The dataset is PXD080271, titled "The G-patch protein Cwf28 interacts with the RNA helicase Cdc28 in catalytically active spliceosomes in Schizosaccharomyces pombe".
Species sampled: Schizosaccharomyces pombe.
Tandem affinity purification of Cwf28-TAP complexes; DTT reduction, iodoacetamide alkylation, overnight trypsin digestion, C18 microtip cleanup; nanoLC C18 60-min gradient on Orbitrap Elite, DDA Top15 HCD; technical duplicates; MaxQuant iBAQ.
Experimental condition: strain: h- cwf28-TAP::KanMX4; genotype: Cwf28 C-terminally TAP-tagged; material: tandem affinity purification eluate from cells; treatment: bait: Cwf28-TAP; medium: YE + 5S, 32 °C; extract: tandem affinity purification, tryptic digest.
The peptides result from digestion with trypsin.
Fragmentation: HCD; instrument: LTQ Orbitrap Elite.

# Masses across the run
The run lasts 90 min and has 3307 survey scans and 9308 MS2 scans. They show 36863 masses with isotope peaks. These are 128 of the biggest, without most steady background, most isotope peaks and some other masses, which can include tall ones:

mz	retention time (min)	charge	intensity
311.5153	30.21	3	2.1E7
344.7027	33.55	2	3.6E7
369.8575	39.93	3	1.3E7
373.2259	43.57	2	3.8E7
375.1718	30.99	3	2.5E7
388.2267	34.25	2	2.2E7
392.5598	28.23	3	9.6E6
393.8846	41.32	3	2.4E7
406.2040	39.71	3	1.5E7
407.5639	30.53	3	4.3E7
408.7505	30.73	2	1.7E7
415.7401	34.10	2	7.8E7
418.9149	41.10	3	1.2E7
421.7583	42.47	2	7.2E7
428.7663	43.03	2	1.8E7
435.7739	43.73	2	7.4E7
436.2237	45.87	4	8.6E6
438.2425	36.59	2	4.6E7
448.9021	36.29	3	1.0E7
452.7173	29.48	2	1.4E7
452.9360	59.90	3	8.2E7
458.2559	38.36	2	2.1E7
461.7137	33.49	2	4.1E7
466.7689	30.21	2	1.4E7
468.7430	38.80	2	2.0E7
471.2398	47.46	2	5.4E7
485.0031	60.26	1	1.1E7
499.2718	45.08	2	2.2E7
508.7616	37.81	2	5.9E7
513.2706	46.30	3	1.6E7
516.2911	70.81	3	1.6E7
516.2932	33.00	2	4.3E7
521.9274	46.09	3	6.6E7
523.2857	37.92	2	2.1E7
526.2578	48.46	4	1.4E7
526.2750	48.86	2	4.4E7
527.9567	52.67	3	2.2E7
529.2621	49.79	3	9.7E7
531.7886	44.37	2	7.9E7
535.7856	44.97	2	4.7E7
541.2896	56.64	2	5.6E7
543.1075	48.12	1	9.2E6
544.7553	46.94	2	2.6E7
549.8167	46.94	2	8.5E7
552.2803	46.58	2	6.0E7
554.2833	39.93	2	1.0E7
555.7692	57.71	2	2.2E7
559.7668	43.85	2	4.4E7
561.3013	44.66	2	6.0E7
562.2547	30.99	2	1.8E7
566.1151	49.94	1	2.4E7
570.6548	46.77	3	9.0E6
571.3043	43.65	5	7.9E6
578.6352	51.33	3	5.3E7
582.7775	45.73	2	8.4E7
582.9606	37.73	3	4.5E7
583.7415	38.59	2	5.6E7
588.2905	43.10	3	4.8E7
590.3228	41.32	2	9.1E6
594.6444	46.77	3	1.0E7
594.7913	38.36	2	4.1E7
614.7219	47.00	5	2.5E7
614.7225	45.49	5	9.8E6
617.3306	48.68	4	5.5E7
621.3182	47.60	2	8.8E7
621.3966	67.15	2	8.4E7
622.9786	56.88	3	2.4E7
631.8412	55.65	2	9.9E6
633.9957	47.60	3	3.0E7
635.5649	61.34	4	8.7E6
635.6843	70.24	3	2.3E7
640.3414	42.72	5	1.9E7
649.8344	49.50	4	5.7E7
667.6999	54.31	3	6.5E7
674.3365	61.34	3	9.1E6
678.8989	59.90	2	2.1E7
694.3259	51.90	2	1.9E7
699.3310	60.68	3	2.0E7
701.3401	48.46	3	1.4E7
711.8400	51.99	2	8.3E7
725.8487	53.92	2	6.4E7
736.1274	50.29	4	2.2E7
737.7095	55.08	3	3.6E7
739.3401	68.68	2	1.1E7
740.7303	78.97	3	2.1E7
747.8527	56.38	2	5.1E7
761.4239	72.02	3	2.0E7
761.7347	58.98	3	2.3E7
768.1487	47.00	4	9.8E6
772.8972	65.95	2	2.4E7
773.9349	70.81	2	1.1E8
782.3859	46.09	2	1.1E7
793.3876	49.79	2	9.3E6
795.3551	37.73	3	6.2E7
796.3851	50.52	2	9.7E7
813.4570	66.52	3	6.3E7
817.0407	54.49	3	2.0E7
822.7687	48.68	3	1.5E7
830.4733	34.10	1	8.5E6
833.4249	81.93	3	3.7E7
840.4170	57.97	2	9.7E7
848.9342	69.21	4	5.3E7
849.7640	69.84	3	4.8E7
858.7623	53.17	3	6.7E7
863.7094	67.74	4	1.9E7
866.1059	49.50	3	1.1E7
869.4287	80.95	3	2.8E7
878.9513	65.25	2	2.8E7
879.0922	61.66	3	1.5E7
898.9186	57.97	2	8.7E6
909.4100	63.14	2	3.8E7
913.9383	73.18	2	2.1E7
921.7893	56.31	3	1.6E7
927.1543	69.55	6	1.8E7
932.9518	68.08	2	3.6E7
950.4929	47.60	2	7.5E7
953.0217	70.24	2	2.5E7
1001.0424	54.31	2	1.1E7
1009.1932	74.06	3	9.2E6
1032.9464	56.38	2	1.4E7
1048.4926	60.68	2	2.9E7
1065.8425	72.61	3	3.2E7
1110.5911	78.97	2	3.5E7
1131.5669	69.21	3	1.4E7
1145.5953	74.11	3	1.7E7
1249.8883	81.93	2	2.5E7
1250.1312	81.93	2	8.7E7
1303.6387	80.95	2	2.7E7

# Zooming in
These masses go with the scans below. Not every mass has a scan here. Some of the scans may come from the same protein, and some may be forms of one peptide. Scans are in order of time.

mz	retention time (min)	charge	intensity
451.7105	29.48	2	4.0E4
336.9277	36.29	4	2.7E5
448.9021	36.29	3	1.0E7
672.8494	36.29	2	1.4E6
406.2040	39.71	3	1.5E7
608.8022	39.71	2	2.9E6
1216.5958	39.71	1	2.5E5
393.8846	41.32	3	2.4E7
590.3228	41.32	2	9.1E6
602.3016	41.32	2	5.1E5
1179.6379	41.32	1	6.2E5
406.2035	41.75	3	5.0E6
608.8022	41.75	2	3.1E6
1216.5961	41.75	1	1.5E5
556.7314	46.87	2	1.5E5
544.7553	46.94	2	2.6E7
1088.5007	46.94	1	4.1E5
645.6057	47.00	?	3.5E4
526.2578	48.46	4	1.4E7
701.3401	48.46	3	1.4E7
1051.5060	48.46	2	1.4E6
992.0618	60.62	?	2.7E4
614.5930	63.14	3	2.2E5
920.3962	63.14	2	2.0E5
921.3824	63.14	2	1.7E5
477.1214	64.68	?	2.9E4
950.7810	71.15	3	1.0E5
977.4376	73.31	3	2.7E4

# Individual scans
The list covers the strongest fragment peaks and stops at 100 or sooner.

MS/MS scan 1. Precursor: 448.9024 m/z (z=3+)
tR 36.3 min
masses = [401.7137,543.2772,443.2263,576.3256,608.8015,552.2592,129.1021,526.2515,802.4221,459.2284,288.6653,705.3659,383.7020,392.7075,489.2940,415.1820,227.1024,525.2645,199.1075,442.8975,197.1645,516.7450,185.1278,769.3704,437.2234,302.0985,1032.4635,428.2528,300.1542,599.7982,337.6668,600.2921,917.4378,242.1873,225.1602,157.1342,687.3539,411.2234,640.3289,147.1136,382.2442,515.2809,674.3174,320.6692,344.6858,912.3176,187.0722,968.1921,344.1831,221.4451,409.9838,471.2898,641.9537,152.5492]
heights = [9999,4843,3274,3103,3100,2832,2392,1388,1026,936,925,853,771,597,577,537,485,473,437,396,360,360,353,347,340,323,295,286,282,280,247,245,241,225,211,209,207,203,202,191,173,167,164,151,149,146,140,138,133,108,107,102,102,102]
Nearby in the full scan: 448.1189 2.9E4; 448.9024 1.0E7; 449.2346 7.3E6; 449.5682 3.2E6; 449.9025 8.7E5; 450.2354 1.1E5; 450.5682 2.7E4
Candidate peptides:
- KLADDPESWRK | 99%
From: Pre-mRNA-splicing factor ATP-dependent RNA helicase-like protein cdc28 (cdc28, Q10752)
Peaks accounted for: 147.1136 [y1]; 489.2940 [y3]; 576.3256 [y4]; 288.6653 [y4²⁺]; 705.3659 [y5]; 802.4221 [y6]; 401.7137 [y6²⁺]; 917.4378 [y7]; 459.2284 [y7²⁺]; 1032.4635 [y8]; 516.7450 [y8²⁺]; 552.2592 [y9²⁺]; 608.8015 [y10²⁺]; 242.1873 [b2]; 428.2528 [b4]; 543.2772 [b5]; 640.3289 [b6]; 320.6692 [b6²⁺]; 769.3704 [b7]; 599.7982 [b10²⁺]; 129.1021 [y1-H2O]; 687.3539 [y5-H2O]; 344.1831 [y5-H2O²⁺]; 392.7075 [y6-H2O²⁺]; 600.2921 [y10-NH3²⁺]; 225.1602 [b2-NH3]; 411.2234 [b4-NH3]; 525.2645 [b5-H2O]; 526.2515 [b5-NH3]; 515.2809 [a5]; 442.8975 [precursor-H2O³⁺]; 443.2263 [precursor-NH3³⁺]; 157.1342 [int LA-CO]; 185.1278 [int LA]; 187.0722 [int AD]; 199.1075 [int PE-CO]; 227.1024 [int PE]; 300.1542 [int LAD]; 302.0985 [int ADD]; 415.1820 [int LADD]

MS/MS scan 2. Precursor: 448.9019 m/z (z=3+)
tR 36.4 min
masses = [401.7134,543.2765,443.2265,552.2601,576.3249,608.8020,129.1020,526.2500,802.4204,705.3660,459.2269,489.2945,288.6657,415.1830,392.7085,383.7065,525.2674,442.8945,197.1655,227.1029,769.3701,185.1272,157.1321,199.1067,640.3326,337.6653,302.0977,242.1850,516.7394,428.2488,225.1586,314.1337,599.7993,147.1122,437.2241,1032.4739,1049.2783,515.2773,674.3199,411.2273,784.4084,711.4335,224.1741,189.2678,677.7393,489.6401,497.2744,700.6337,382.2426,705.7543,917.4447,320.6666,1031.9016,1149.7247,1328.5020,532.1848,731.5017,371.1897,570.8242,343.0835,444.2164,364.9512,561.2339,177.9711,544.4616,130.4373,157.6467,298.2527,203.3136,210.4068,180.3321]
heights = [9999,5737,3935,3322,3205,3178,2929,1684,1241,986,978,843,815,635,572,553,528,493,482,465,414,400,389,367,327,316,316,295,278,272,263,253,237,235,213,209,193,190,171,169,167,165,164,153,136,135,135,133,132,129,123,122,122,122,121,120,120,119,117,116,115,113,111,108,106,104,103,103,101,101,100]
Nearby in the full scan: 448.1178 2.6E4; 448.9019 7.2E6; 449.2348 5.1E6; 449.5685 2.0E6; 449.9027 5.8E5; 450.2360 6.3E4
Same precursor as scan 1 and at about the same time. The peaks in common include that scan's y6, y6²⁺, y7, y7²⁺, y8, y8²⁺, y9²⁺ and y10²⁺.
Candidate peptides:
- KLADDPESWRK | 99%
From: Pre-mRNA-splicing factor ATP-dependent RNA helicase-like protein cdc28 (cdc28, Q10752)
Peaks accounted for: 147.1122 [y1]; 489.2945 [y3]; 576.3249 [y4]; 288.6657 [y4²⁺]; 705.3660 [y5]; 802.4204 [y6]; 401.7134 [y6²⁺]; 917.4447 [y7]; 459.2269 [y7²⁺]; 1032.4739 [y8]; 516.7394 [y8²⁺]; 552.2601 [y9²⁺]; 608.8020 [y10²⁺]; 242.1850 [b2]; 428.2488 [b4]; 543.2765 [b5]; 640.3326 [b6]; 320.6666 [b6²⁺]; 769.3701 [b7]; 599.7993 [b10²⁺]; 129.1020 [y1-H2O]; 784.4084 [y6-H2O]; 392.7085 [y6-H2O²⁺]; 224.1741 [b2-H2O]; 225.1586 [b2-NH3]; 411.2273 [b4-NH3]; 525.2674 [b5-H2O]; 526.2500 [b5-NH3]; 442.8945 [precursor-H2O³⁺]; 443.2265 [precursor-NH3³⁺]; 157.1321 [int LA-CO]; 185.1272 [int LA]; 199.1067 [int PE-CO]; 227.1029 [int PE]; 302.0977 [int ADD]; 314.1337 [int PES]; 415.1830 [int LADD]

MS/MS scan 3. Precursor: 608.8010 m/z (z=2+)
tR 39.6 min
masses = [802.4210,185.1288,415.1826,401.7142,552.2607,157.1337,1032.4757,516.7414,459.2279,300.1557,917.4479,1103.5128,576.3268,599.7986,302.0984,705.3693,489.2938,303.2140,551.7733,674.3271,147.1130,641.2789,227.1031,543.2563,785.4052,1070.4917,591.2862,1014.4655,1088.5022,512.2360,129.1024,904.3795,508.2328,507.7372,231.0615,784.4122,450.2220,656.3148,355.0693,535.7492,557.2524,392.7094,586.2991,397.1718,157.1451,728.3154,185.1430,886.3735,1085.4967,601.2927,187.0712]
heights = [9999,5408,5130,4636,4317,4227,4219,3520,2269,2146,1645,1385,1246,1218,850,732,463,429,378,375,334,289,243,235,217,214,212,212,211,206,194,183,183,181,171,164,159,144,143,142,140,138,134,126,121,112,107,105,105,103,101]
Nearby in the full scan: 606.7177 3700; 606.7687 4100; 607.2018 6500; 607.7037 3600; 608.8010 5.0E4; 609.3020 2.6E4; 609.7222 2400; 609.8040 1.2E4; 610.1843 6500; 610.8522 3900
Compared with scan 2, the neutral mass is about 128.10 Da lighter. Recurring here: that scan's y5, y6, y6²⁺, y7, y7²⁺, y8, y8²⁺ and y9²⁺. Shifted by that mass, divided by the ion's charge: scan 2's b4 to 300.1557 (b3 here), b5 to 415.1826 (b4 here), b6 to 512.2360 (b5 here), b7 to 641.2789 (b6 here), b10²⁺ to 535.7492 (b9²⁺ here).
Candidate peptides:
- LADDPESWRK | 99%
From: Pre-mRNA-splicing factor ATP-dependent RNA helicase-like protein cdc28 (cdc28, Q10752)
Peaks accounted for: 147.1130 [y1]; 303.2140 [y2]; 489.2938 [y3]; 576.3268 [y4]; 705.3693 [y5]; 802.4210 [y6]; 401.7142 [y6²⁺]; 917.4479 [y7]; 459.2279 [y7²⁺]; 1032.4757 [y8]; 516.7414 [y8²⁺]; 1103.5128 [y9]; 552.2607 [y9²⁺]; 185.1288 [b2]; 300.1557 [b3]; 415.1826 [b4]; 512.2360 [b5]; 641.2789 [b6]; 728.3154 [b7]; 1070.4917 [b9]; 535.7492 [b9²⁺]; 129.1024 [y1-H2O]; 784.4122 [y6-H2O]; 392.7094 [y6-H2O²⁺]; 450.2220 [y7-H2O²⁺]; 1014.4655 [y8-H2O]; 507.7372 [y8-H2O²⁺]; 508.2328 [y8-NH3²⁺]; 1085.4967 [y9-H2O]; 543.2563 [y9-H2O²⁺]; 397.1718 [b4-H2O]; 157.1337 [a2]; 599.7986 [precursor-H2O²⁺]; 187.0712 [int AD]; 227.1031 [int PE]; 231.0615 [int DD]; 302.0984 [int ADD]; 656.3148 [int PESWR]

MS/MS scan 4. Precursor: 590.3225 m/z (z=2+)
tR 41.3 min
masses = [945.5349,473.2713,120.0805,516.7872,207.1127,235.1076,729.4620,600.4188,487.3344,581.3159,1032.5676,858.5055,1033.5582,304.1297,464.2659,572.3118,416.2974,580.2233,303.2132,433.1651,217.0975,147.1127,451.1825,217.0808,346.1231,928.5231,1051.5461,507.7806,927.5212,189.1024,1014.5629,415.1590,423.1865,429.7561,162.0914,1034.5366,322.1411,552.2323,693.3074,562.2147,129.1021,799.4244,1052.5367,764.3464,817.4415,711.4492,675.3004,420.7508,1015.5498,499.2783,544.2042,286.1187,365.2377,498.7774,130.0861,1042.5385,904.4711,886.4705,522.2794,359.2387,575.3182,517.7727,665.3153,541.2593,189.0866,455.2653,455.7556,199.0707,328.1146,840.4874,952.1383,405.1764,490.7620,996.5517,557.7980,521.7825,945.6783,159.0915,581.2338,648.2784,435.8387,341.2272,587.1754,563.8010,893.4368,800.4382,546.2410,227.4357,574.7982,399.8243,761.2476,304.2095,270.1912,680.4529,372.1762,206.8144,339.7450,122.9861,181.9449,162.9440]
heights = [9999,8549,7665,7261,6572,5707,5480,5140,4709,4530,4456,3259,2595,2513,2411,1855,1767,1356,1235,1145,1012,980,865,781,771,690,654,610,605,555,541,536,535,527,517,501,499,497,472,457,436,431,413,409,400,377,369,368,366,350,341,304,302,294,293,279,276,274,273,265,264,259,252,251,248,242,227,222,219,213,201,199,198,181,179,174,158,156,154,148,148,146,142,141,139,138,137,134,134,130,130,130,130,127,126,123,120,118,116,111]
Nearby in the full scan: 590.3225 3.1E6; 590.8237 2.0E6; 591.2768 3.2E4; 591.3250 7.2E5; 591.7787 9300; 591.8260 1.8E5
Candidate peptides:
- FSSEELALRK | 99%
From: Pre-mRNA-splicing factor ATP-dependent RNA helicase-like protein cdc28 (cdc28, Q10752)
Peaks accounted for: 147.1127 [y1]; 303.2132 [y2]; 416.2974 [y3]; 487.3344 [y4]; 600.4188 [y5]; 729.4620 [y6]; 365.2377 [y6²⁺]; 858.5055 [y7]; 429.7561 [y7²⁺]; 945.5349 [y8]; 473.2713 [y8²⁺]; 1032.5676 [y9]; 516.7872 [y9²⁺]; 235.1076 [b2]; 322.1411 [b3]; 451.1825 [b4]; 580.2233 [b5]; 693.3074 [b6]; 764.3464 [b7]; 129.1021 [y1-H2O]; 130.0861 [y1-NH3]; 711.4492 [y6-H2O]; 840.4874 [y7-H2O]; 420.7508 [y7-H2O²⁺]; 927.5212 [y8-H2O]; 464.2659 [y8-H2O²⁺]; 1014.5629 [y9-H2O]; 1015.5498 [y9-NH3]; 507.7806 [y9-H2O²⁺]; 217.0975 [b2-H2O]; 304.1297 [b3-H2O]; 562.2147 [b5-H2O]; 675.3004 [b6-H2O]; 207.1127 [a2]; 423.1865 [a4]; 552.2323 [a5]; 665.3153 [a6]; 581.3159 [precursor-H2O²⁺]; 189.0866 [int SE-CO]; 199.0707 [int SE-H2O]; 217.0808 [int SE]; 270.1912 [int LR]; 328.1146 [int SEE-H2O]; 341.2272 [int ALR]; 346.1231 [int SEE]; 372.1762 [int EEL]; 120.0805 [imm. F]; 928.5231 [y8-H2O M+1]

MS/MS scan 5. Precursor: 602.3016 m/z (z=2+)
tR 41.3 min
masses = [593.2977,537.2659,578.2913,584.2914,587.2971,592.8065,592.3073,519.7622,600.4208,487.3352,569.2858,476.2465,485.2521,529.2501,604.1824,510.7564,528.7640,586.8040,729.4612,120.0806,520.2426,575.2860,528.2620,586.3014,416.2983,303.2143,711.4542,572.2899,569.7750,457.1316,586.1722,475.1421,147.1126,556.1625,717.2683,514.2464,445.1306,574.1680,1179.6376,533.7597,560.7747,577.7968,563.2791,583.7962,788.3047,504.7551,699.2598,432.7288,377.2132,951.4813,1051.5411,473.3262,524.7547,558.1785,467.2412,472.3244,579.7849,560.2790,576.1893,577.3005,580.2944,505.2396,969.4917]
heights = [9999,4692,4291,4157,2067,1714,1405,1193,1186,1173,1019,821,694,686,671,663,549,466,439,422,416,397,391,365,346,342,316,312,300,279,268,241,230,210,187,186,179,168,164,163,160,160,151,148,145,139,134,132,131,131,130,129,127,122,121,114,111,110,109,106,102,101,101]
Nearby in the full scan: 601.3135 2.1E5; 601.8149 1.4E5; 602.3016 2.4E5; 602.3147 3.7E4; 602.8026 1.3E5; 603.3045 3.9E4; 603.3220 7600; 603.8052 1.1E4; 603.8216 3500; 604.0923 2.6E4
Compared with scan 4, the neutral mass is about 23.96 Da heavier. Shared peaks include scan 4's y1, y2, y3, y4, y5 and y6. Moved by the same mass: scan 4's b4 to 475.1421, b5 to 604.1824, b6 to 717.2683, b7 to 788.3047, y8 to 969.4917.
Candidate peptides:
- FSSEELALRK, carrying an aluminium ion in place of three protons (+23.958 Da) at an undetermined site | 90%
From: Pre-mRNA-splicing factor ATP-dependent RNA helicase-like protein cdc28 (cdc28, Q10752)
Peaks accounted for: 147.1126 [y1]; 303.2143 [y2]; 416.2983 [y3]; 487.3352 [y4]; 600.4208 [y5]; 729.4612 [y6]; 969.4917 [y8]; 485.2521 [y8²⁺]; 528.7640 [y9²⁺]; 475.1421 [b4]; 604.1824 [b5]; 717.2683 [b6]; 788.3047 [b7]; 529.2501 [b9²⁺]; 711.4542 [y6-H2O]; 432.7288 [y7-H2O²⁺]; 951.4813 [y8-H2O]; 476.2465 [y8-H2O²⁺]; 519.7622 [y9-H2O²⁺]; 457.1316 [b4-H2O]; 586.1722 [b5-H2O]; 699.2598 [b6-H2O]; 520.2426 [b9-H2O²⁺]; 576.1893 [a5]; 593.2977 [precursor-H2O²⁺]; 120.0806 [imm. F]

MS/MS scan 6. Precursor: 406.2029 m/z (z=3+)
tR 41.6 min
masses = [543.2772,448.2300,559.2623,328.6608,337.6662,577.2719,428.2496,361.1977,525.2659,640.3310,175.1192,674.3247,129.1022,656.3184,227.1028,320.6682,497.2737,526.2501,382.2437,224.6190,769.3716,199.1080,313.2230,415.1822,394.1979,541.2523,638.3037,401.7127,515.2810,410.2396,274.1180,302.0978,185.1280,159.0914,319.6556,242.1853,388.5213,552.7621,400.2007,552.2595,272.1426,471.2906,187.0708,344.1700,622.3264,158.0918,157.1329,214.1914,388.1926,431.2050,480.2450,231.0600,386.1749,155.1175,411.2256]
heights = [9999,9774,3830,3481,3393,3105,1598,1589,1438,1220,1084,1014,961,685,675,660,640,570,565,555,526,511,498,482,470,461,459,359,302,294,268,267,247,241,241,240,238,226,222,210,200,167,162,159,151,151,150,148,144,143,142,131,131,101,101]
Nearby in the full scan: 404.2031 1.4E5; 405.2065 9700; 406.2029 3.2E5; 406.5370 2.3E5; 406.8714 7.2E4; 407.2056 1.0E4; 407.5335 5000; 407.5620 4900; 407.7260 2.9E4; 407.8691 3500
Against scan 2, the neutral mass is about 128.10 Da lighter. Recurring here: scan 2's b2, b4, b5, b6, b6²⁺ and b7. Moved by the same mass, divided by the ion's charge: that scan's y3 to 361.1977 (y2 here), y4 to 448.2300 (y3 here), y4²⁺ to 224.6190 (y3²⁺ here), y5 to 577.2719 (y4 here), y6 to 674.3247 (y5 here).
Candidate peptides:
- KLADDPESWR | 99%
From: Pre-mRNA-splicing factor ATP-dependent RNA helicase-like protein cdc28 (cdc28, Q10752)
Peaks accounted for: 175.1192 [y1]; 361.1977 [y2]; 448.2300 [y3]; 224.6190 [y3²⁺]; 577.2719 [y4]; 674.3247 [y5]; 337.6662 [y5²⁺]; 242.1853 [b2]; 313.2230 [b3]; 428.2496 [b4]; 543.2772 [b5]; 272.1426 [b5²⁺]; 640.3310 [b6]; 320.6682 [b6²⁺]; 769.3716 [b7]; 158.0918 [y1-NH3]; 344.1700 [y2-NH3]; 431.2050 [y3-NH3]; 559.2623 [y4-H2O]; 656.3184 [y5-H2O]; 328.6608 [y5-H2O²⁺]; 386.1749 [y6-H2O²⁺]; 410.2396 [b4-H2O]; 411.2256 [b4-NH3]; 525.2659 [b5-H2O]; 526.2501 [b5-NH3]; 214.1914 [a2]; 515.2810 [a5]; 400.2007 [precursor-H2O³⁺]; 157.1329 [int LA-CO]; 185.1280 [int LA]; 187.0708 [int AD]; 199.1080 [int PE-CO]; 227.1028 [int PE]; 231.0600 [int DD]; 274.1180 [int SW]; 302.0978 [int ADD]; 415.1822 [int LADD]; 159.0914 [imm. W]

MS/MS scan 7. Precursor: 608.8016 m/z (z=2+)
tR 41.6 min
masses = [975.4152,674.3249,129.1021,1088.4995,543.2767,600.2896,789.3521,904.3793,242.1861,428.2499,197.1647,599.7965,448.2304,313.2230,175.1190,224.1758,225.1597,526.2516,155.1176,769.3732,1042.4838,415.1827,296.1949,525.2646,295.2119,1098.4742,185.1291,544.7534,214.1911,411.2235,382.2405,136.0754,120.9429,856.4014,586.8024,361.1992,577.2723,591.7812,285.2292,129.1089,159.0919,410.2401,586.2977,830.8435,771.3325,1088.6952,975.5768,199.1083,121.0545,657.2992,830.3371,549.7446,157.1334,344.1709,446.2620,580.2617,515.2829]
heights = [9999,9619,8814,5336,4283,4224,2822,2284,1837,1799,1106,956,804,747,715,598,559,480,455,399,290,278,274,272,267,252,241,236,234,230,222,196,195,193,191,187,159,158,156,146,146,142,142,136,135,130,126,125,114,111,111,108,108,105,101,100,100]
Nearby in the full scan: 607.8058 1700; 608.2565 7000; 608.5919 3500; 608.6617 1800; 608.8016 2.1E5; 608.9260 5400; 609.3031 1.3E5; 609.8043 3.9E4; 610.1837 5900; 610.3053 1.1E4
Same neutral mass as scan 6, at another charge and at about the same time. Shared peaks include scan 6's b4, b5, b7, y1, y2, y3, y4 and y5.
Candidate peptides:
- KLADDPESWR | 99%
From: Pre-mRNA-splicing factor ATP-dependent RNA helicase-like protein cdc28 (cdc28, Q10752)
Peaks accounted for: 175.1190 [y1]; 361.1992 [y2]; 448.2304 [y3]; 577.2723 [y4]; 674.3249 [y5]; 789.3521 [y6]; 904.3793 [y7]; 975.4152 [y8]; 1088.4995 [y9]; 544.7534 [y9²⁺]; 242.1861 [b2]; 313.2230 [b3]; 428.2499 [b4]; 543.2767 [b5]; 769.3732 [b7]; 856.4014 [b8]; 1042.4838 [b9]; 344.1709 [y2-NH3]; 657.2992 [y5-NH3]; 224.1758 [b2-H2O]; 225.1597 [b2-NH3]; 295.2119 [b3-H2O]; 296.1949 [b3-NH3]; 410.2401 [b4-H2O]; 411.2235 [b4-NH3]; 525.2646 [b5-H2O]; 526.2516 [b5-NH3]; 214.1911 [a2]; 285.2292 [a3]; 515.2829 [a5]; 599.7965 [precursor-H2O²⁺]; 600.2896 [precursor-NH3²⁺]; 157.1334 [int LA-CO]; 185.1291 [int LA]; 415.1827 [int LADD]; 159.0919 [imm. W]

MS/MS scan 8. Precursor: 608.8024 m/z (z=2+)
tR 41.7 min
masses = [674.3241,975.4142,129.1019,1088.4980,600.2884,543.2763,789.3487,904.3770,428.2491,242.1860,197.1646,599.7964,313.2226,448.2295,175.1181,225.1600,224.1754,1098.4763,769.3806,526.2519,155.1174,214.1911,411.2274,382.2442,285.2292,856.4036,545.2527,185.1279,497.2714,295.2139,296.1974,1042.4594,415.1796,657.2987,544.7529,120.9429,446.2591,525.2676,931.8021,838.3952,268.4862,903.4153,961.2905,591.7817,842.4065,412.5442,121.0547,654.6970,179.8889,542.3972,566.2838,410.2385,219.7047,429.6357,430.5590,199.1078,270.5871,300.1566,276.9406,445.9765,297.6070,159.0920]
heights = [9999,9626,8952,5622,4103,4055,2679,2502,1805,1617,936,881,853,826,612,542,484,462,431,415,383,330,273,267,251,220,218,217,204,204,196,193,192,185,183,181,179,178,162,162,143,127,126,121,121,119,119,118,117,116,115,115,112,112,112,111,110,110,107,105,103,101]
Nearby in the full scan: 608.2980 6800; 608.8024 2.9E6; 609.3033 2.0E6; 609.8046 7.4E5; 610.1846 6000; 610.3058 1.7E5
The same precursor as scan 7 and at about the same time. Shared peaks include that scan's y1, y3, y5, y6, y7, y8, y9 and y9²⁺.
Candidate peptides:
- KLADDPESWR | 99%
From: Pre-mRNA-splicing factor ATP-dependent RNA helicase-like protein cdc28 (cdc28, Q10752)
Peaks accounted for: 175.1181 [y1]; 448.2295 [y3]; 674.3241 [y5]; 789.3487 [y6]; 904.3770 [y7]; 975.4142 [y8]; 1088.4980 [y9]; 544.7529 [y9²⁺]; 242.1860 [b2]; 313.2226 [b3]; 428.2491 [b4]; 543.2763 [b5]; 856.4036 [b8]; 657.2987 [y5-NH3]; 224.1754 [b2-H2O]; 225.1600 [b2-NH3]; 295.2139 [b3-H2O]; 296.1974 [b3-NH3]; 410.2385 [b4-H2O]; 411.2274 [b4-NH3]; 525.2676 [b5-H2O]; 526.2519 [b5-NH3]; 838.3952 [b8-H2O]; 214.1911 [a2]; 285.2292 [a3]; 599.7964 [precursor-H2O²⁺]; 600.2884 [precursor-NH3²⁺]; 185.1279 [int LA]; 300.1566 [int LAD]; 415.1796 [int LADD]; 159.0920 [imm. W]; 545.2527 [y9²⁺ M+1]

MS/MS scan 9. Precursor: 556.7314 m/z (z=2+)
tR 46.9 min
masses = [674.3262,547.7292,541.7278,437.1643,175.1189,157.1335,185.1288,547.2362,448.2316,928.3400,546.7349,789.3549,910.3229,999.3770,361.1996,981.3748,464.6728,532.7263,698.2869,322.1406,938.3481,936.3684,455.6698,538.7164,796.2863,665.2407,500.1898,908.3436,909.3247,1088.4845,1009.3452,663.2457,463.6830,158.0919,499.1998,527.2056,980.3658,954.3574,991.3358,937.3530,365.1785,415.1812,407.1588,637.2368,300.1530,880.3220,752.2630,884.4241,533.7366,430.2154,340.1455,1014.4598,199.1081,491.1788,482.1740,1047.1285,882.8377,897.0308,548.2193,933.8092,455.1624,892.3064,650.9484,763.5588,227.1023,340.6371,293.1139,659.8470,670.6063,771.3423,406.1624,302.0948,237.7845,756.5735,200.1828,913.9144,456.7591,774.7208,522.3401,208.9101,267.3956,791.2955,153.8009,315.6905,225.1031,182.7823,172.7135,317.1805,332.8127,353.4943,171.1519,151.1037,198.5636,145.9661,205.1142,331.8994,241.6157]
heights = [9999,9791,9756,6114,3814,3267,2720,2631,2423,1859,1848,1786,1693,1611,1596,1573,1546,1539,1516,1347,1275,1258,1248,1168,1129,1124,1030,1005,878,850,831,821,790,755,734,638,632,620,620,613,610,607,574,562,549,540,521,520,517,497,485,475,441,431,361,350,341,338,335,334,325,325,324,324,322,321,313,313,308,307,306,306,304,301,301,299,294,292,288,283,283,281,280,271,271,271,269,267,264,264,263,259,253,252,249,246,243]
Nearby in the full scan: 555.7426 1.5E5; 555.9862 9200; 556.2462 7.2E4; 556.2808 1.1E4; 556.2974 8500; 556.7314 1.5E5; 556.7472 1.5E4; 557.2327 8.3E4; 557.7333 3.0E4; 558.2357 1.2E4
Compared with scan 6, this peptide measures about 104.14 Da lighter. The peaks in common include scan 6's y1, y2 and y3. Moved by the same mass: scan 6's b7 to 665.2407 (b6 here).
Candidate peptides:
- LADDPESWR + an aluminium ion in place of three protons (+23.958 Da) (site open) | 90%
From: Pre-mRNA-splicing factor ATP-dependent RNA helicase-like protein cdc28 (cdc28, Q10752)
Peaks accounted for: 175.1189 [y1]; 361.1996 [y2]; 448.2316 [y3]; 698.2869 [y5]; 407.1588 [y6²⁺]; 928.3400 [y7]; 464.6728 [y7²⁺]; 999.3770 [y8]; 500.1898 [y8²⁺]; 185.1288 [b2]; 300.1530 [b3]; 415.1812 [b4]; 665.2407 [b6]; 752.2630 [b7]; 938.3481 [b8]; 158.0919 [y1-NH3]; 430.2154 [y3-H2O]; 340.6371 [y5-H2O²⁺]; 796.2863 [y6-NH3]; 910.3229 [y7-H2O]; 455.6698 [y7-H2O²⁺]; 981.3748 [y8-H2O]; 157.1335 [a2]; 637.2368 [a6]; 547.7292 [precursor-H2O²⁺]; 548.2193 [precursor-NH3²⁺]

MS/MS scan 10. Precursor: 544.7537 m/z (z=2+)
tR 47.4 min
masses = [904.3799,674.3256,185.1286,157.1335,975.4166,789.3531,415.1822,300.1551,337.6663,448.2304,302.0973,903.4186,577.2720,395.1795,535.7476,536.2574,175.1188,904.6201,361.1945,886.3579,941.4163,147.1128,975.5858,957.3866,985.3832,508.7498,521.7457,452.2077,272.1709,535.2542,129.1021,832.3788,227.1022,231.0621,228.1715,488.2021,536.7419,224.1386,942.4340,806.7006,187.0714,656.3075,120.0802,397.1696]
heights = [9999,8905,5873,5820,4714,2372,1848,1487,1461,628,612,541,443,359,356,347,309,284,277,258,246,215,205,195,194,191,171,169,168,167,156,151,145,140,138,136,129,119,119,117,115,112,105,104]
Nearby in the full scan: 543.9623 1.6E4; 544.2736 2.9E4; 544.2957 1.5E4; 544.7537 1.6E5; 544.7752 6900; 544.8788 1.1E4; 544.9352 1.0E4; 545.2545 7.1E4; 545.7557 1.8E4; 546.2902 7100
Relative to scan 9, the neutral mass is about 23.96 Da lighter. Shared peaks include scan 9's b2, b3, b4, y1, y2 and y3. Moved by the same mass, divided by the ion's charge: scan 9's y5 to 674.3256, y6²⁺ to 395.1795, y7 to 904.3799, y8 to 975.4166.
Candidate peptides:
- LADDPESWR | 99%
From: Pre-mRNA-splicing factor ATP-dependent RNA helicase-like protein cdc28 (cdc28, Q10752)
Peaks accounted for: 175.1188 [y1]; 361.1945 [y2]; 448.2304 [y3]; 577.2720 [y4]; 674.3256 [y5]; 337.6663 [y5²⁺]; 789.3531 [y6]; 395.1795 [y6²⁺]; 904.3799 [y7]; 975.4166 [y8]; 185.1286 [b2]; 300.1551 [b3]; 415.1822 [b4]; 397.1696 [b4-H2O]; 157.1335 [a2]; 535.7476 [precursor-H2O²⁺]; 187.0714 [int AD]; 227.1022 [int PE]; 231.0621 [int DD]; 302.0973 [int ADD]

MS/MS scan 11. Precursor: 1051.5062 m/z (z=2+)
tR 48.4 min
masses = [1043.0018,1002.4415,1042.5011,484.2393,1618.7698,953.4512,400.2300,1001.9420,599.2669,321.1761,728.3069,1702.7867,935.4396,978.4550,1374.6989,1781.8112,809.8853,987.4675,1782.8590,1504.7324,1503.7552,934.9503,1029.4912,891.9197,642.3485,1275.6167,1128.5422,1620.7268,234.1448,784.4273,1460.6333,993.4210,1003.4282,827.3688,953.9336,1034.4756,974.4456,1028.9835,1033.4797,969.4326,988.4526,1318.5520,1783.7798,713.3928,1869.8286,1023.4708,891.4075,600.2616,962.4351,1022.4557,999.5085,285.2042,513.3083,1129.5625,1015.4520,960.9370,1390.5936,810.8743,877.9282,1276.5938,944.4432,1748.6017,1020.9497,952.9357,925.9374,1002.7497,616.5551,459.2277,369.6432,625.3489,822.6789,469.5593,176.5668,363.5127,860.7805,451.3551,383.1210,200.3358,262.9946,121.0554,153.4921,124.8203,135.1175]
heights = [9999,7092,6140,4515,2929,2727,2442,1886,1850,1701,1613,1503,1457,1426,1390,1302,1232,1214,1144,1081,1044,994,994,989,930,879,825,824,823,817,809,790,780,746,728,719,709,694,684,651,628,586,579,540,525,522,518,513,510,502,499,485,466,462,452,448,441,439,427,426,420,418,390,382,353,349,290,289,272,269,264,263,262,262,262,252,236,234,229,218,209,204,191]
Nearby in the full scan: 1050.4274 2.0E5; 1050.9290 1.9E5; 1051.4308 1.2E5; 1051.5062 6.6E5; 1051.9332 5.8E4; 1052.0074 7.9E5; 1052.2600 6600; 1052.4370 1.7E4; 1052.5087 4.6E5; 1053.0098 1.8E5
Candidate peptides:
- RKDLEAATNEFVEDYSSK | 99%
From: Pre-mRNA-splicing factor ATP-dependent RNA helicase-like protein cdc28 (cdc28, Q10752)
Peaks accounted for: 234.1448 [y2]; 321.1761 [y3]; 484.2393 [y4]; 599.2669 [y5]; 728.3069 [y6]; 827.3688 [y7]; 974.4456 [y8]; 1460.6333 [y13]; 1702.7867 [y15]; 285.2042 [b2]; 400.2300 [b3]; 513.3083 [b4]; 642.3485 [b5]; 713.3928 [b6]; 784.4273 [b7]; 999.5085 [b9]; 1128.5422 [b10]; 1275.6167 [b11]; 1374.6989 [b12]; 1503.7552 [b13]; 1618.7698 [b14]; 809.8853 [b14²⁺]; 1781.8112 [b15]; 891.4075 [b15²⁺]; 934.9503 [b16²⁺]; 978.4550 [b17²⁺]; 600.2616 [y10-H2O²⁺]; 925.9374 [b16-H2O²⁺]; 969.4326 [b17-H2O²⁺]; 1042.5011 [precursor-H2O²⁺]; 1043.0018 [precursor-NH3²⁺]

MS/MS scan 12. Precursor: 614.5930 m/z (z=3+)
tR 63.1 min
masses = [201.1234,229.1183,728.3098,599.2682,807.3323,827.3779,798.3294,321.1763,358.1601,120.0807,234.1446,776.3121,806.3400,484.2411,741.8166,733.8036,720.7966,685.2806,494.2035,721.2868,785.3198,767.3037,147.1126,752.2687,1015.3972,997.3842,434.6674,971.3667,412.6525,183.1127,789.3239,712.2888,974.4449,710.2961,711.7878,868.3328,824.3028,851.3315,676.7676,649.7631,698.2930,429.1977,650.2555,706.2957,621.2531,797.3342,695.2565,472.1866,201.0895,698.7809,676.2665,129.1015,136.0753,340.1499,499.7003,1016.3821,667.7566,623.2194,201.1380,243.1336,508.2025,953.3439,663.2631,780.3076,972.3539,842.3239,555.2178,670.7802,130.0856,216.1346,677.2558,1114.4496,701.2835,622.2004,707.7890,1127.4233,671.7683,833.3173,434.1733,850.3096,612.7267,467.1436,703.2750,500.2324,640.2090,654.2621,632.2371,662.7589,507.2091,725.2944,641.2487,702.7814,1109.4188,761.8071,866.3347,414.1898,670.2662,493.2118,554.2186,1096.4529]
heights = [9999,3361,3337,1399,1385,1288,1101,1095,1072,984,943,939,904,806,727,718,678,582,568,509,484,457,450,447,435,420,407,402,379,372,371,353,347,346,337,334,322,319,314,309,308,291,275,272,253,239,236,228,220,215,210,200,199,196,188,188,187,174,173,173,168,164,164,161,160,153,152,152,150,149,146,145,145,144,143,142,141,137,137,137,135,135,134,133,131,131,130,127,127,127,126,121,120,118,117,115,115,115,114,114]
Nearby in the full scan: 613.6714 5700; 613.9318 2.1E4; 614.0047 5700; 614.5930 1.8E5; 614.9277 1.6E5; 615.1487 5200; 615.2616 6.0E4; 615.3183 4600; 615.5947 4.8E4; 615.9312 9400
Against scan 11, the neutral mass is about 260.24 Da lighter. Recurring here: that scan's y2, y3, y4, y5, y6, y7 and y8. Moved by the same mass: that scan's b11 to 1015.3972 (b9 here), b12 to 1114.4496 (b10 here).
Candidate peptides:
- DLEAATNEFVEDYSSK plus an aluminium ion in place of three protons (+23.958 Da), site not determined | 90%
From: Pre-mRNA-splicing factor ATP-dependent RNA helicase-like protein cdc28 (cdc28, Q10752)
Peaks accounted for: 147.1126 [y1]; 234.1446 [y2]; 321.1763 [y3]; 484.2411 [y4]; 599.2682 [y5]; 728.3098 [y6]; 827.3779 [y7]; 414.1898 [y7²⁺]; 974.4449 [y8]; 621.2531 [y10²⁺]; 671.7683 [y11²⁺]; 807.3323 [y14²⁺]; 229.1183 [b2]; 358.1601 [b3]; 429.1977 [b4]; 500.2324 [b5]; 868.3328 [b8]; 1015.3972 [b9]; 1114.4496 [b10]; 129.1015 [y1-H2O]; 130.0856 [y1-NH3]; 216.1346 [y2-H2O]; 710.2961 [y6-H2O]; 1109.4188 [y9-H2O]; 555.2178 [y9-H2O²⁺]; 612.7267 [y10-NH3²⁺]; 662.7589 [y11-H2O²⁺]; 663.2631 [y11-NH3²⁺]; 698.7809 [y12-NH3²⁺]; 733.8036 [y13-H2O²⁺]; 798.3294 [y14-H2O²⁺]; 340.1499 [b3-H2O]; 698.2930 [b7-NH3]; 850.3096 [b8-H2O]; 997.3842 [b9-H2O]; 1096.4529 [b10-H2O]; 201.1234 [a2]; 243.1336 [int LE]; 507.2091 [int VEDY]; 120.0807 [imm. F]; 136.0753 [imm. Y]

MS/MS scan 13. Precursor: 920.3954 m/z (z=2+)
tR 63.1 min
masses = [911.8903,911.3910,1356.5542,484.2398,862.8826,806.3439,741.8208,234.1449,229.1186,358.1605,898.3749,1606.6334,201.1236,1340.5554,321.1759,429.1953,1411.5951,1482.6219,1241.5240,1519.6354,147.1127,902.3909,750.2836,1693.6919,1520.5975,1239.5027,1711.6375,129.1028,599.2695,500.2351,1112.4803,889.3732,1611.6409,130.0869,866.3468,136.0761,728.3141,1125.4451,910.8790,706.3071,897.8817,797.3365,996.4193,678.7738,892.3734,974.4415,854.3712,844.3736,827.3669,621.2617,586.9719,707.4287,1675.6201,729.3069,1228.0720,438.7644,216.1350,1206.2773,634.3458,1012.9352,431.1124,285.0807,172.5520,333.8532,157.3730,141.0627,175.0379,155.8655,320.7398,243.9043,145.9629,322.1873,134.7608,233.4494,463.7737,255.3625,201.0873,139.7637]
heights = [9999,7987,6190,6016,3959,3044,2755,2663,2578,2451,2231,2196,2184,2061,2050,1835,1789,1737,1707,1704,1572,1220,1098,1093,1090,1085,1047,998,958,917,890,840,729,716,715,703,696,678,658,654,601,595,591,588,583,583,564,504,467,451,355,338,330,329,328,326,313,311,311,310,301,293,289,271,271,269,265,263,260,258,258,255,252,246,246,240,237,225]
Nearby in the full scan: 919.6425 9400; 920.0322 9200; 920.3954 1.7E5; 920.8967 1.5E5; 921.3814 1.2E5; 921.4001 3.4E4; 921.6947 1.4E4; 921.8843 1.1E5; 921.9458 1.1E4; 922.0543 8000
Against scan 12, this peptide measures about 1.98 Da lighter. Recurring here: that scan's y1, y2, y3, y4, y5, y6, y7 and y8. Moved by the same mass, divided by the ion's charge: that scan's b8 to 866.3468, b10 to 1112.4803, y14²⁺ to 806.3439.
Candidate peptides:
- DLEAATNEFVEDYSSK with a sodium ion in place of a proton (+21.982 Da) (unlocalised) | 90%
From: Pre-mRNA-splicing factor ATP-dependent RNA helicase-like protein cdc28 (cdc28, Q10752)
Peaks accounted for: 147.1127 [y1]; 234.1449 [y2]; 321.1759 [y3]; 484.2398 [y4]; 599.2695 [y5]; 728.3141 [y6]; 827.3669 [y7]; 974.4415 [y8]; 1239.5027 [y10]; 1340.5554 [y11]; 1411.5951 [y12]; 706.3071 [y12²⁺]; 1482.6219 [y13]; 741.8208 [y13²⁺]; 806.3439 [y14²⁺]; 862.8826 [y15²⁺]; 229.1186 [b2]; 358.1605 [b3]; 429.1953 [b4]; 500.2351 [b5]; 866.3468 [b8]; 1112.4803 [b10]; 1241.5240 [b11]; 1356.5542 [b12]; 1519.6354 [b13]; 1606.6334 [b14]; 1693.6919 [b15]; 129.1028 [y1-H2O]; 130.0869 [y1-NH3]; 216.1350 [y2-H2O]; 797.3365 [y14-H2O²⁺]; 854.3712 [y15-NH3²⁺]; 201.1236 [a2]; 911.3910 [precursor-H2O²⁺]; 911.8903 [precursor-NH3²⁺]; 201.0873 [int EA]; 136.0761 [imm. Y]

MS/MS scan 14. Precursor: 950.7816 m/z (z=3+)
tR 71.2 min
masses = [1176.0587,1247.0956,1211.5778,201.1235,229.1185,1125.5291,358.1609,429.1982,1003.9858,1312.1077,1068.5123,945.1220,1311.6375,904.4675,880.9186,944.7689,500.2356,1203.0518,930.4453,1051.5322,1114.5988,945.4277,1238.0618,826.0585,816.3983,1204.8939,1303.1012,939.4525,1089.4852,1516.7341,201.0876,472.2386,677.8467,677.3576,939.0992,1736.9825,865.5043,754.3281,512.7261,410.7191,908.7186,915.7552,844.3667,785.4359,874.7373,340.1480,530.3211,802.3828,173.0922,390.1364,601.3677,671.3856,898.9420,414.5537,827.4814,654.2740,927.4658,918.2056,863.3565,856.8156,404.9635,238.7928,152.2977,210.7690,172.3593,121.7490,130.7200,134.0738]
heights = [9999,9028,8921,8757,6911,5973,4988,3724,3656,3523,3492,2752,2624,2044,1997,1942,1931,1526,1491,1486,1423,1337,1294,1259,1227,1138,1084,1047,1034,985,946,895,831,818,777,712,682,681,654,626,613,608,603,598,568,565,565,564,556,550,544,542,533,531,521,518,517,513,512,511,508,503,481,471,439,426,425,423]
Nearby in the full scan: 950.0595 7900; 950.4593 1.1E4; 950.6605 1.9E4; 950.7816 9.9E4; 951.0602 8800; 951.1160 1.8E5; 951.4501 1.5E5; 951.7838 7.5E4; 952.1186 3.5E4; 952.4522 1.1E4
Compared with scan 12, the neutral mass is about 1008.57 Da heavier. The peaks in common include that scan's b2, b3, b4 and b5. Shifted by that mass, divided by the ion's charge: scan 12's y10²⁺ to 1125.5291 (y19²⁺ here), y11²⁺ to 1176.0587 (y20²⁺ here).
Candidate peptides:
- DLEAATNEFVEDYSSKFSSEELALR | 99%
From: Pre-mRNA-splicing factor ATP-dependent RNA helicase-like protein cdc28 (cdc28, Q10752)
Peaks accounted for: 601.3677 [y5]; 904.4675 [y8]; 1051.5322 [y9]; 677.3576 [y12²⁺]; 816.3983 [y14²⁺]; 880.9186 [y15²⁺]; 930.4453 [y16²⁺]; 1003.9858 [y17²⁺]; 1068.5123 [y18²⁺]; 1125.5291 [y19²⁺]; 1176.0587 [y20²⁺]; 1211.5778 [y21²⁺]; 1247.0956 [y22²⁺]; 229.1185 [b2]; 358.1609 [b3]; 429.1982 [b4]; 500.2356 [b5]; 844.3667 [b8]; 1203.0518 [y21-NH3²⁺]; 1303.1012 [y23-NH3²⁺]; 340.1480 [b3-H2O]; 201.1235 [a2]; 472.2386 [a5]; 944.7689 [precursor-H2O³⁺]; 173.0922 [int AT]; 201.0876 [int EA]

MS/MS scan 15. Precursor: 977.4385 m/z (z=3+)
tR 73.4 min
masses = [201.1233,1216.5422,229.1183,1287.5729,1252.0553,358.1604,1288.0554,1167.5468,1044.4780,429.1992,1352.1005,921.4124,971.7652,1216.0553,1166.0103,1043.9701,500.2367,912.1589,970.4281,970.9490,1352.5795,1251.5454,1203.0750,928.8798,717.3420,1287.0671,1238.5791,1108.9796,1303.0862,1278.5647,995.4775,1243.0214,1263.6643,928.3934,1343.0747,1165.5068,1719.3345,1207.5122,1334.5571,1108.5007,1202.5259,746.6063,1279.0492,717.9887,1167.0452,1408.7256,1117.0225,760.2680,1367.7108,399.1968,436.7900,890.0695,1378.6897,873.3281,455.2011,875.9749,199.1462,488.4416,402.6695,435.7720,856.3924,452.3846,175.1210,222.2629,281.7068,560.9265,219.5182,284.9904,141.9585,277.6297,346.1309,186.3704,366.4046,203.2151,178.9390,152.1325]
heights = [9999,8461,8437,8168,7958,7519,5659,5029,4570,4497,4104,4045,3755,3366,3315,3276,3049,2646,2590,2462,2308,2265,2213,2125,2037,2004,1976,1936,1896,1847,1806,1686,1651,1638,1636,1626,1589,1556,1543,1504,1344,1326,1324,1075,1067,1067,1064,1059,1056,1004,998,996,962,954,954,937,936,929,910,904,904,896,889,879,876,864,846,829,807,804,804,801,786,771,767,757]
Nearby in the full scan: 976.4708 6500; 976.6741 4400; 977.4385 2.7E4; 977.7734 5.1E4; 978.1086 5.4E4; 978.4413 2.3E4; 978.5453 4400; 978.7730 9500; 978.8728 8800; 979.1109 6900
Compared with scan 14, this peptide measures about 79.97 Da heavier. The peaks in common include that scan's b2, b3, b4 and b5. Moved by the same mass, divided by the ion's charge: that scan's y14²⁺ to 856.3924, y16²⁺ to 970.4281, y17²⁺ to 1043.9701, y18²⁺ to 1108.5007, y19²⁺ to 1165.5068.
Candidate peptides:
- DLEAATNEFVEDY(+79.97)SSKFSSEELALR | 55%
- DLEAATNEFVEDYSSKFS(+79.97)SEELALR | 15%
- DLEAATNEFVEDYSSKFSS(+79.97)EELALR | 10%
These differ only in where the modification sits.
From: Pre-mRNA-splicing factor ATP-dependent RNA helicase-like protein cdc28 (cdc28, Q10752), if the peptide is right
Peaks accounted for under the best match: 175.1210 [y1]; 856.3924 [y14²⁺]; 970.4281 [y16²⁺]; 1043.9701 [y17²⁺]; 1108.5007 [y18²⁺]; 1165.5068 [y19²⁺]; 1216.0553 [y20²⁺]; 1251.5454 [y21²⁺]; 1287.0671 [y22²⁺]; 229.1183 [b2]; 358.1604 [b3]; 429.1992 [b4]; 500.2367 [b5]; 1334.5571 [b12]; 1207.5122 [y20-NH3²⁺]; 1243.0214 [y21-NH3²⁺]; 1278.5647 [y22-NH3²⁺]; 1343.0747 [y23-NH3²⁺]; 1202.5259 [b11-NH3]; 201.1233 [a2]; 971.7652 [precursor-NH3³⁺]; 1044.4780 [y17²⁺ M+1]; 1166.0103 [y19²⁺ M+1]

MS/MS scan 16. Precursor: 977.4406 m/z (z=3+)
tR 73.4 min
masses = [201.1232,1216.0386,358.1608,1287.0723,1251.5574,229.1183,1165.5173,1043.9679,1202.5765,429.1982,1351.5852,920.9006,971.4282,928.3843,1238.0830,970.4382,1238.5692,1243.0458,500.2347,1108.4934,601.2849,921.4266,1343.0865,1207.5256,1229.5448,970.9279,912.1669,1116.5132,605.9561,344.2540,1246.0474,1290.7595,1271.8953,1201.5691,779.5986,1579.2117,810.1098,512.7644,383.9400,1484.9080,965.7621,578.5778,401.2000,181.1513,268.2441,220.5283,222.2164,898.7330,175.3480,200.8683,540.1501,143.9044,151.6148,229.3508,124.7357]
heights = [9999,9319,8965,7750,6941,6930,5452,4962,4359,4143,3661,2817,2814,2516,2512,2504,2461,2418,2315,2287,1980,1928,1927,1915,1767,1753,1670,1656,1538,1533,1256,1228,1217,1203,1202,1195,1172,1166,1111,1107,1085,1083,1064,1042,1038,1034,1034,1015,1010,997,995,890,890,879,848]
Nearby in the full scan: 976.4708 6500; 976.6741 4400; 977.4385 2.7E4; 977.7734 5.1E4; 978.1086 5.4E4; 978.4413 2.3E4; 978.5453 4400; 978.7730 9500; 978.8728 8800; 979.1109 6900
Relative to scan 14, the neutral mass is about 79.98 Da heavier. Recurring here: that scan's b2, b3, b4 and b5. Shifted by that mass, divided by the ion's charge: that scan's y15²⁺ to 920.9006, y16²⁺ to 970.4382, y17²⁺ to 1043.9679, y18²⁺ to 1108.4934, y19²⁺ to 1165.5173.
Candidate peptides:
- DLEAATNEFVEDY(+79.97)SSKFSSEELALR | 70%
- DLEAATNEFVEDYSSKFS(+79.97)SEELALR | 10%
- DLEAATNEFVEDYSSKFSS(+79.97)EELALR | 5%
These differ only in where the modification sits.
From: Pre-mRNA-splicing factor ATP-dependent RNA helicase-like protein cdc28 (cdc28, Q10752)
Peaks accounted for under the best match: 920.9006 [y15²⁺]; 970.4382 [y16²⁺]; 1043.9679 [y17²⁺]; 1108.4934 [y18²⁺]; 1165.5173 [y19²⁺]; 1216.0386 [y20²⁺]; 1251.5574 [y21²⁺]; 1287.0723 [y22²⁺]; 1351.5852 [y23²⁺]; 229.1183 [b2]; 358.1608 [b3]; 429.1982 [b4]; 500.2347 [b5]; 601.2849 [b6]; 1207.5256 [y20-NH3²⁺]; 1243.0458 [y21-NH3²⁺]; 1343.0865 [y23-NH3²⁺]; 201.1232 [a2]; 401.2000 [a4]; 971.4282 [precursor-H2O³⁺]

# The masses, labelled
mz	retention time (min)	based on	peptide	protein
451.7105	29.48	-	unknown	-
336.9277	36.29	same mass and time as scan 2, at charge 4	KLADDPESWRK	cdc28
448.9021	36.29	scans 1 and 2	KLADDPESWRK	cdc28
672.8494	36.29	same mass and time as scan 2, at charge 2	KLADDPESWRK	cdc28
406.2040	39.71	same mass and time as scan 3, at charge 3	LADDPESWRK	cdc28
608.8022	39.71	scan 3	LADDPESWRK	cdc28
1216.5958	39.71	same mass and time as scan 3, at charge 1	LADDPESWRK	cdc28
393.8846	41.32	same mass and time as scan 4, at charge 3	FSSEELALRK	cdc28
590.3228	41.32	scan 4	FSSEELALRK	cdc28
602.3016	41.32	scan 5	FSSEELALRK plus an aluminium ion in place of three protons (+23.958 Da), site not determined	cdc28
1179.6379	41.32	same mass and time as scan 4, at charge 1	FSSEELALRK	cdc28
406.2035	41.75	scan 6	KLADDPESWR	cdc28
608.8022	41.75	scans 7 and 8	KLADDPESWR	cdc28
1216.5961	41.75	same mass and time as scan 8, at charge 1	KLADDPESWR	cdc28
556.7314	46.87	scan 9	LADDPESWR, carrying an aluminium ion in place of three protons (+23.958 Da) at an undetermined site	cdc28
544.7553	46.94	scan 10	LADDPESWR	cdc28
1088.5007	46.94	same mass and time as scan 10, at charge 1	LADDPESWR	cdc28
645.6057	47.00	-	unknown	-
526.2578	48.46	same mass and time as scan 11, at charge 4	RKDLEAATNEFVEDYSSK	cdc28
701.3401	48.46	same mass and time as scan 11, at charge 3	RKDLEAATNEFVEDYSSK	cdc28
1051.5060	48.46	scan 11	RKDLEAATNEFVEDYSSK	cdc28
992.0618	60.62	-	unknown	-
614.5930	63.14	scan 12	DLEAATNEFVEDYSSK, carrying an aluminium ion in place of three protons (+23.958 Da) at an undetermined site	cdc28
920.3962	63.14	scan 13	DLEAATNEFVEDYSSK with a sodium ion in place of a proton (+21.982 Da) (unlocalised)	cdc28
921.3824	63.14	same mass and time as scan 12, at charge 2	DLEAATNEFVEDYSSK plus an aluminium ion in place of three protons (+23.958 Da), site not determined	cdc28
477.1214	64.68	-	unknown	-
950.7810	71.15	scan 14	DLEAATNEFVEDYSSKFSSEELALR	cdc28
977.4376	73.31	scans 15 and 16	DLEAATNEFVEDY(+79.97)SSKFSSEELALR (site uncertain)	cdc28

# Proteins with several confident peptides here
- Scans 1, 2, 3, 4, 5, 6, 7, 8, 9, 10, 11, 12, 13, 14 and 16: 8 peptides of Pre-mRNA-splicing factor ATP-dependent RNA helicase-like protein cdc28 (cdc28, Q10752). These scans cover residues 193-230 of its 1055 residues. Scan 15 may belong here too.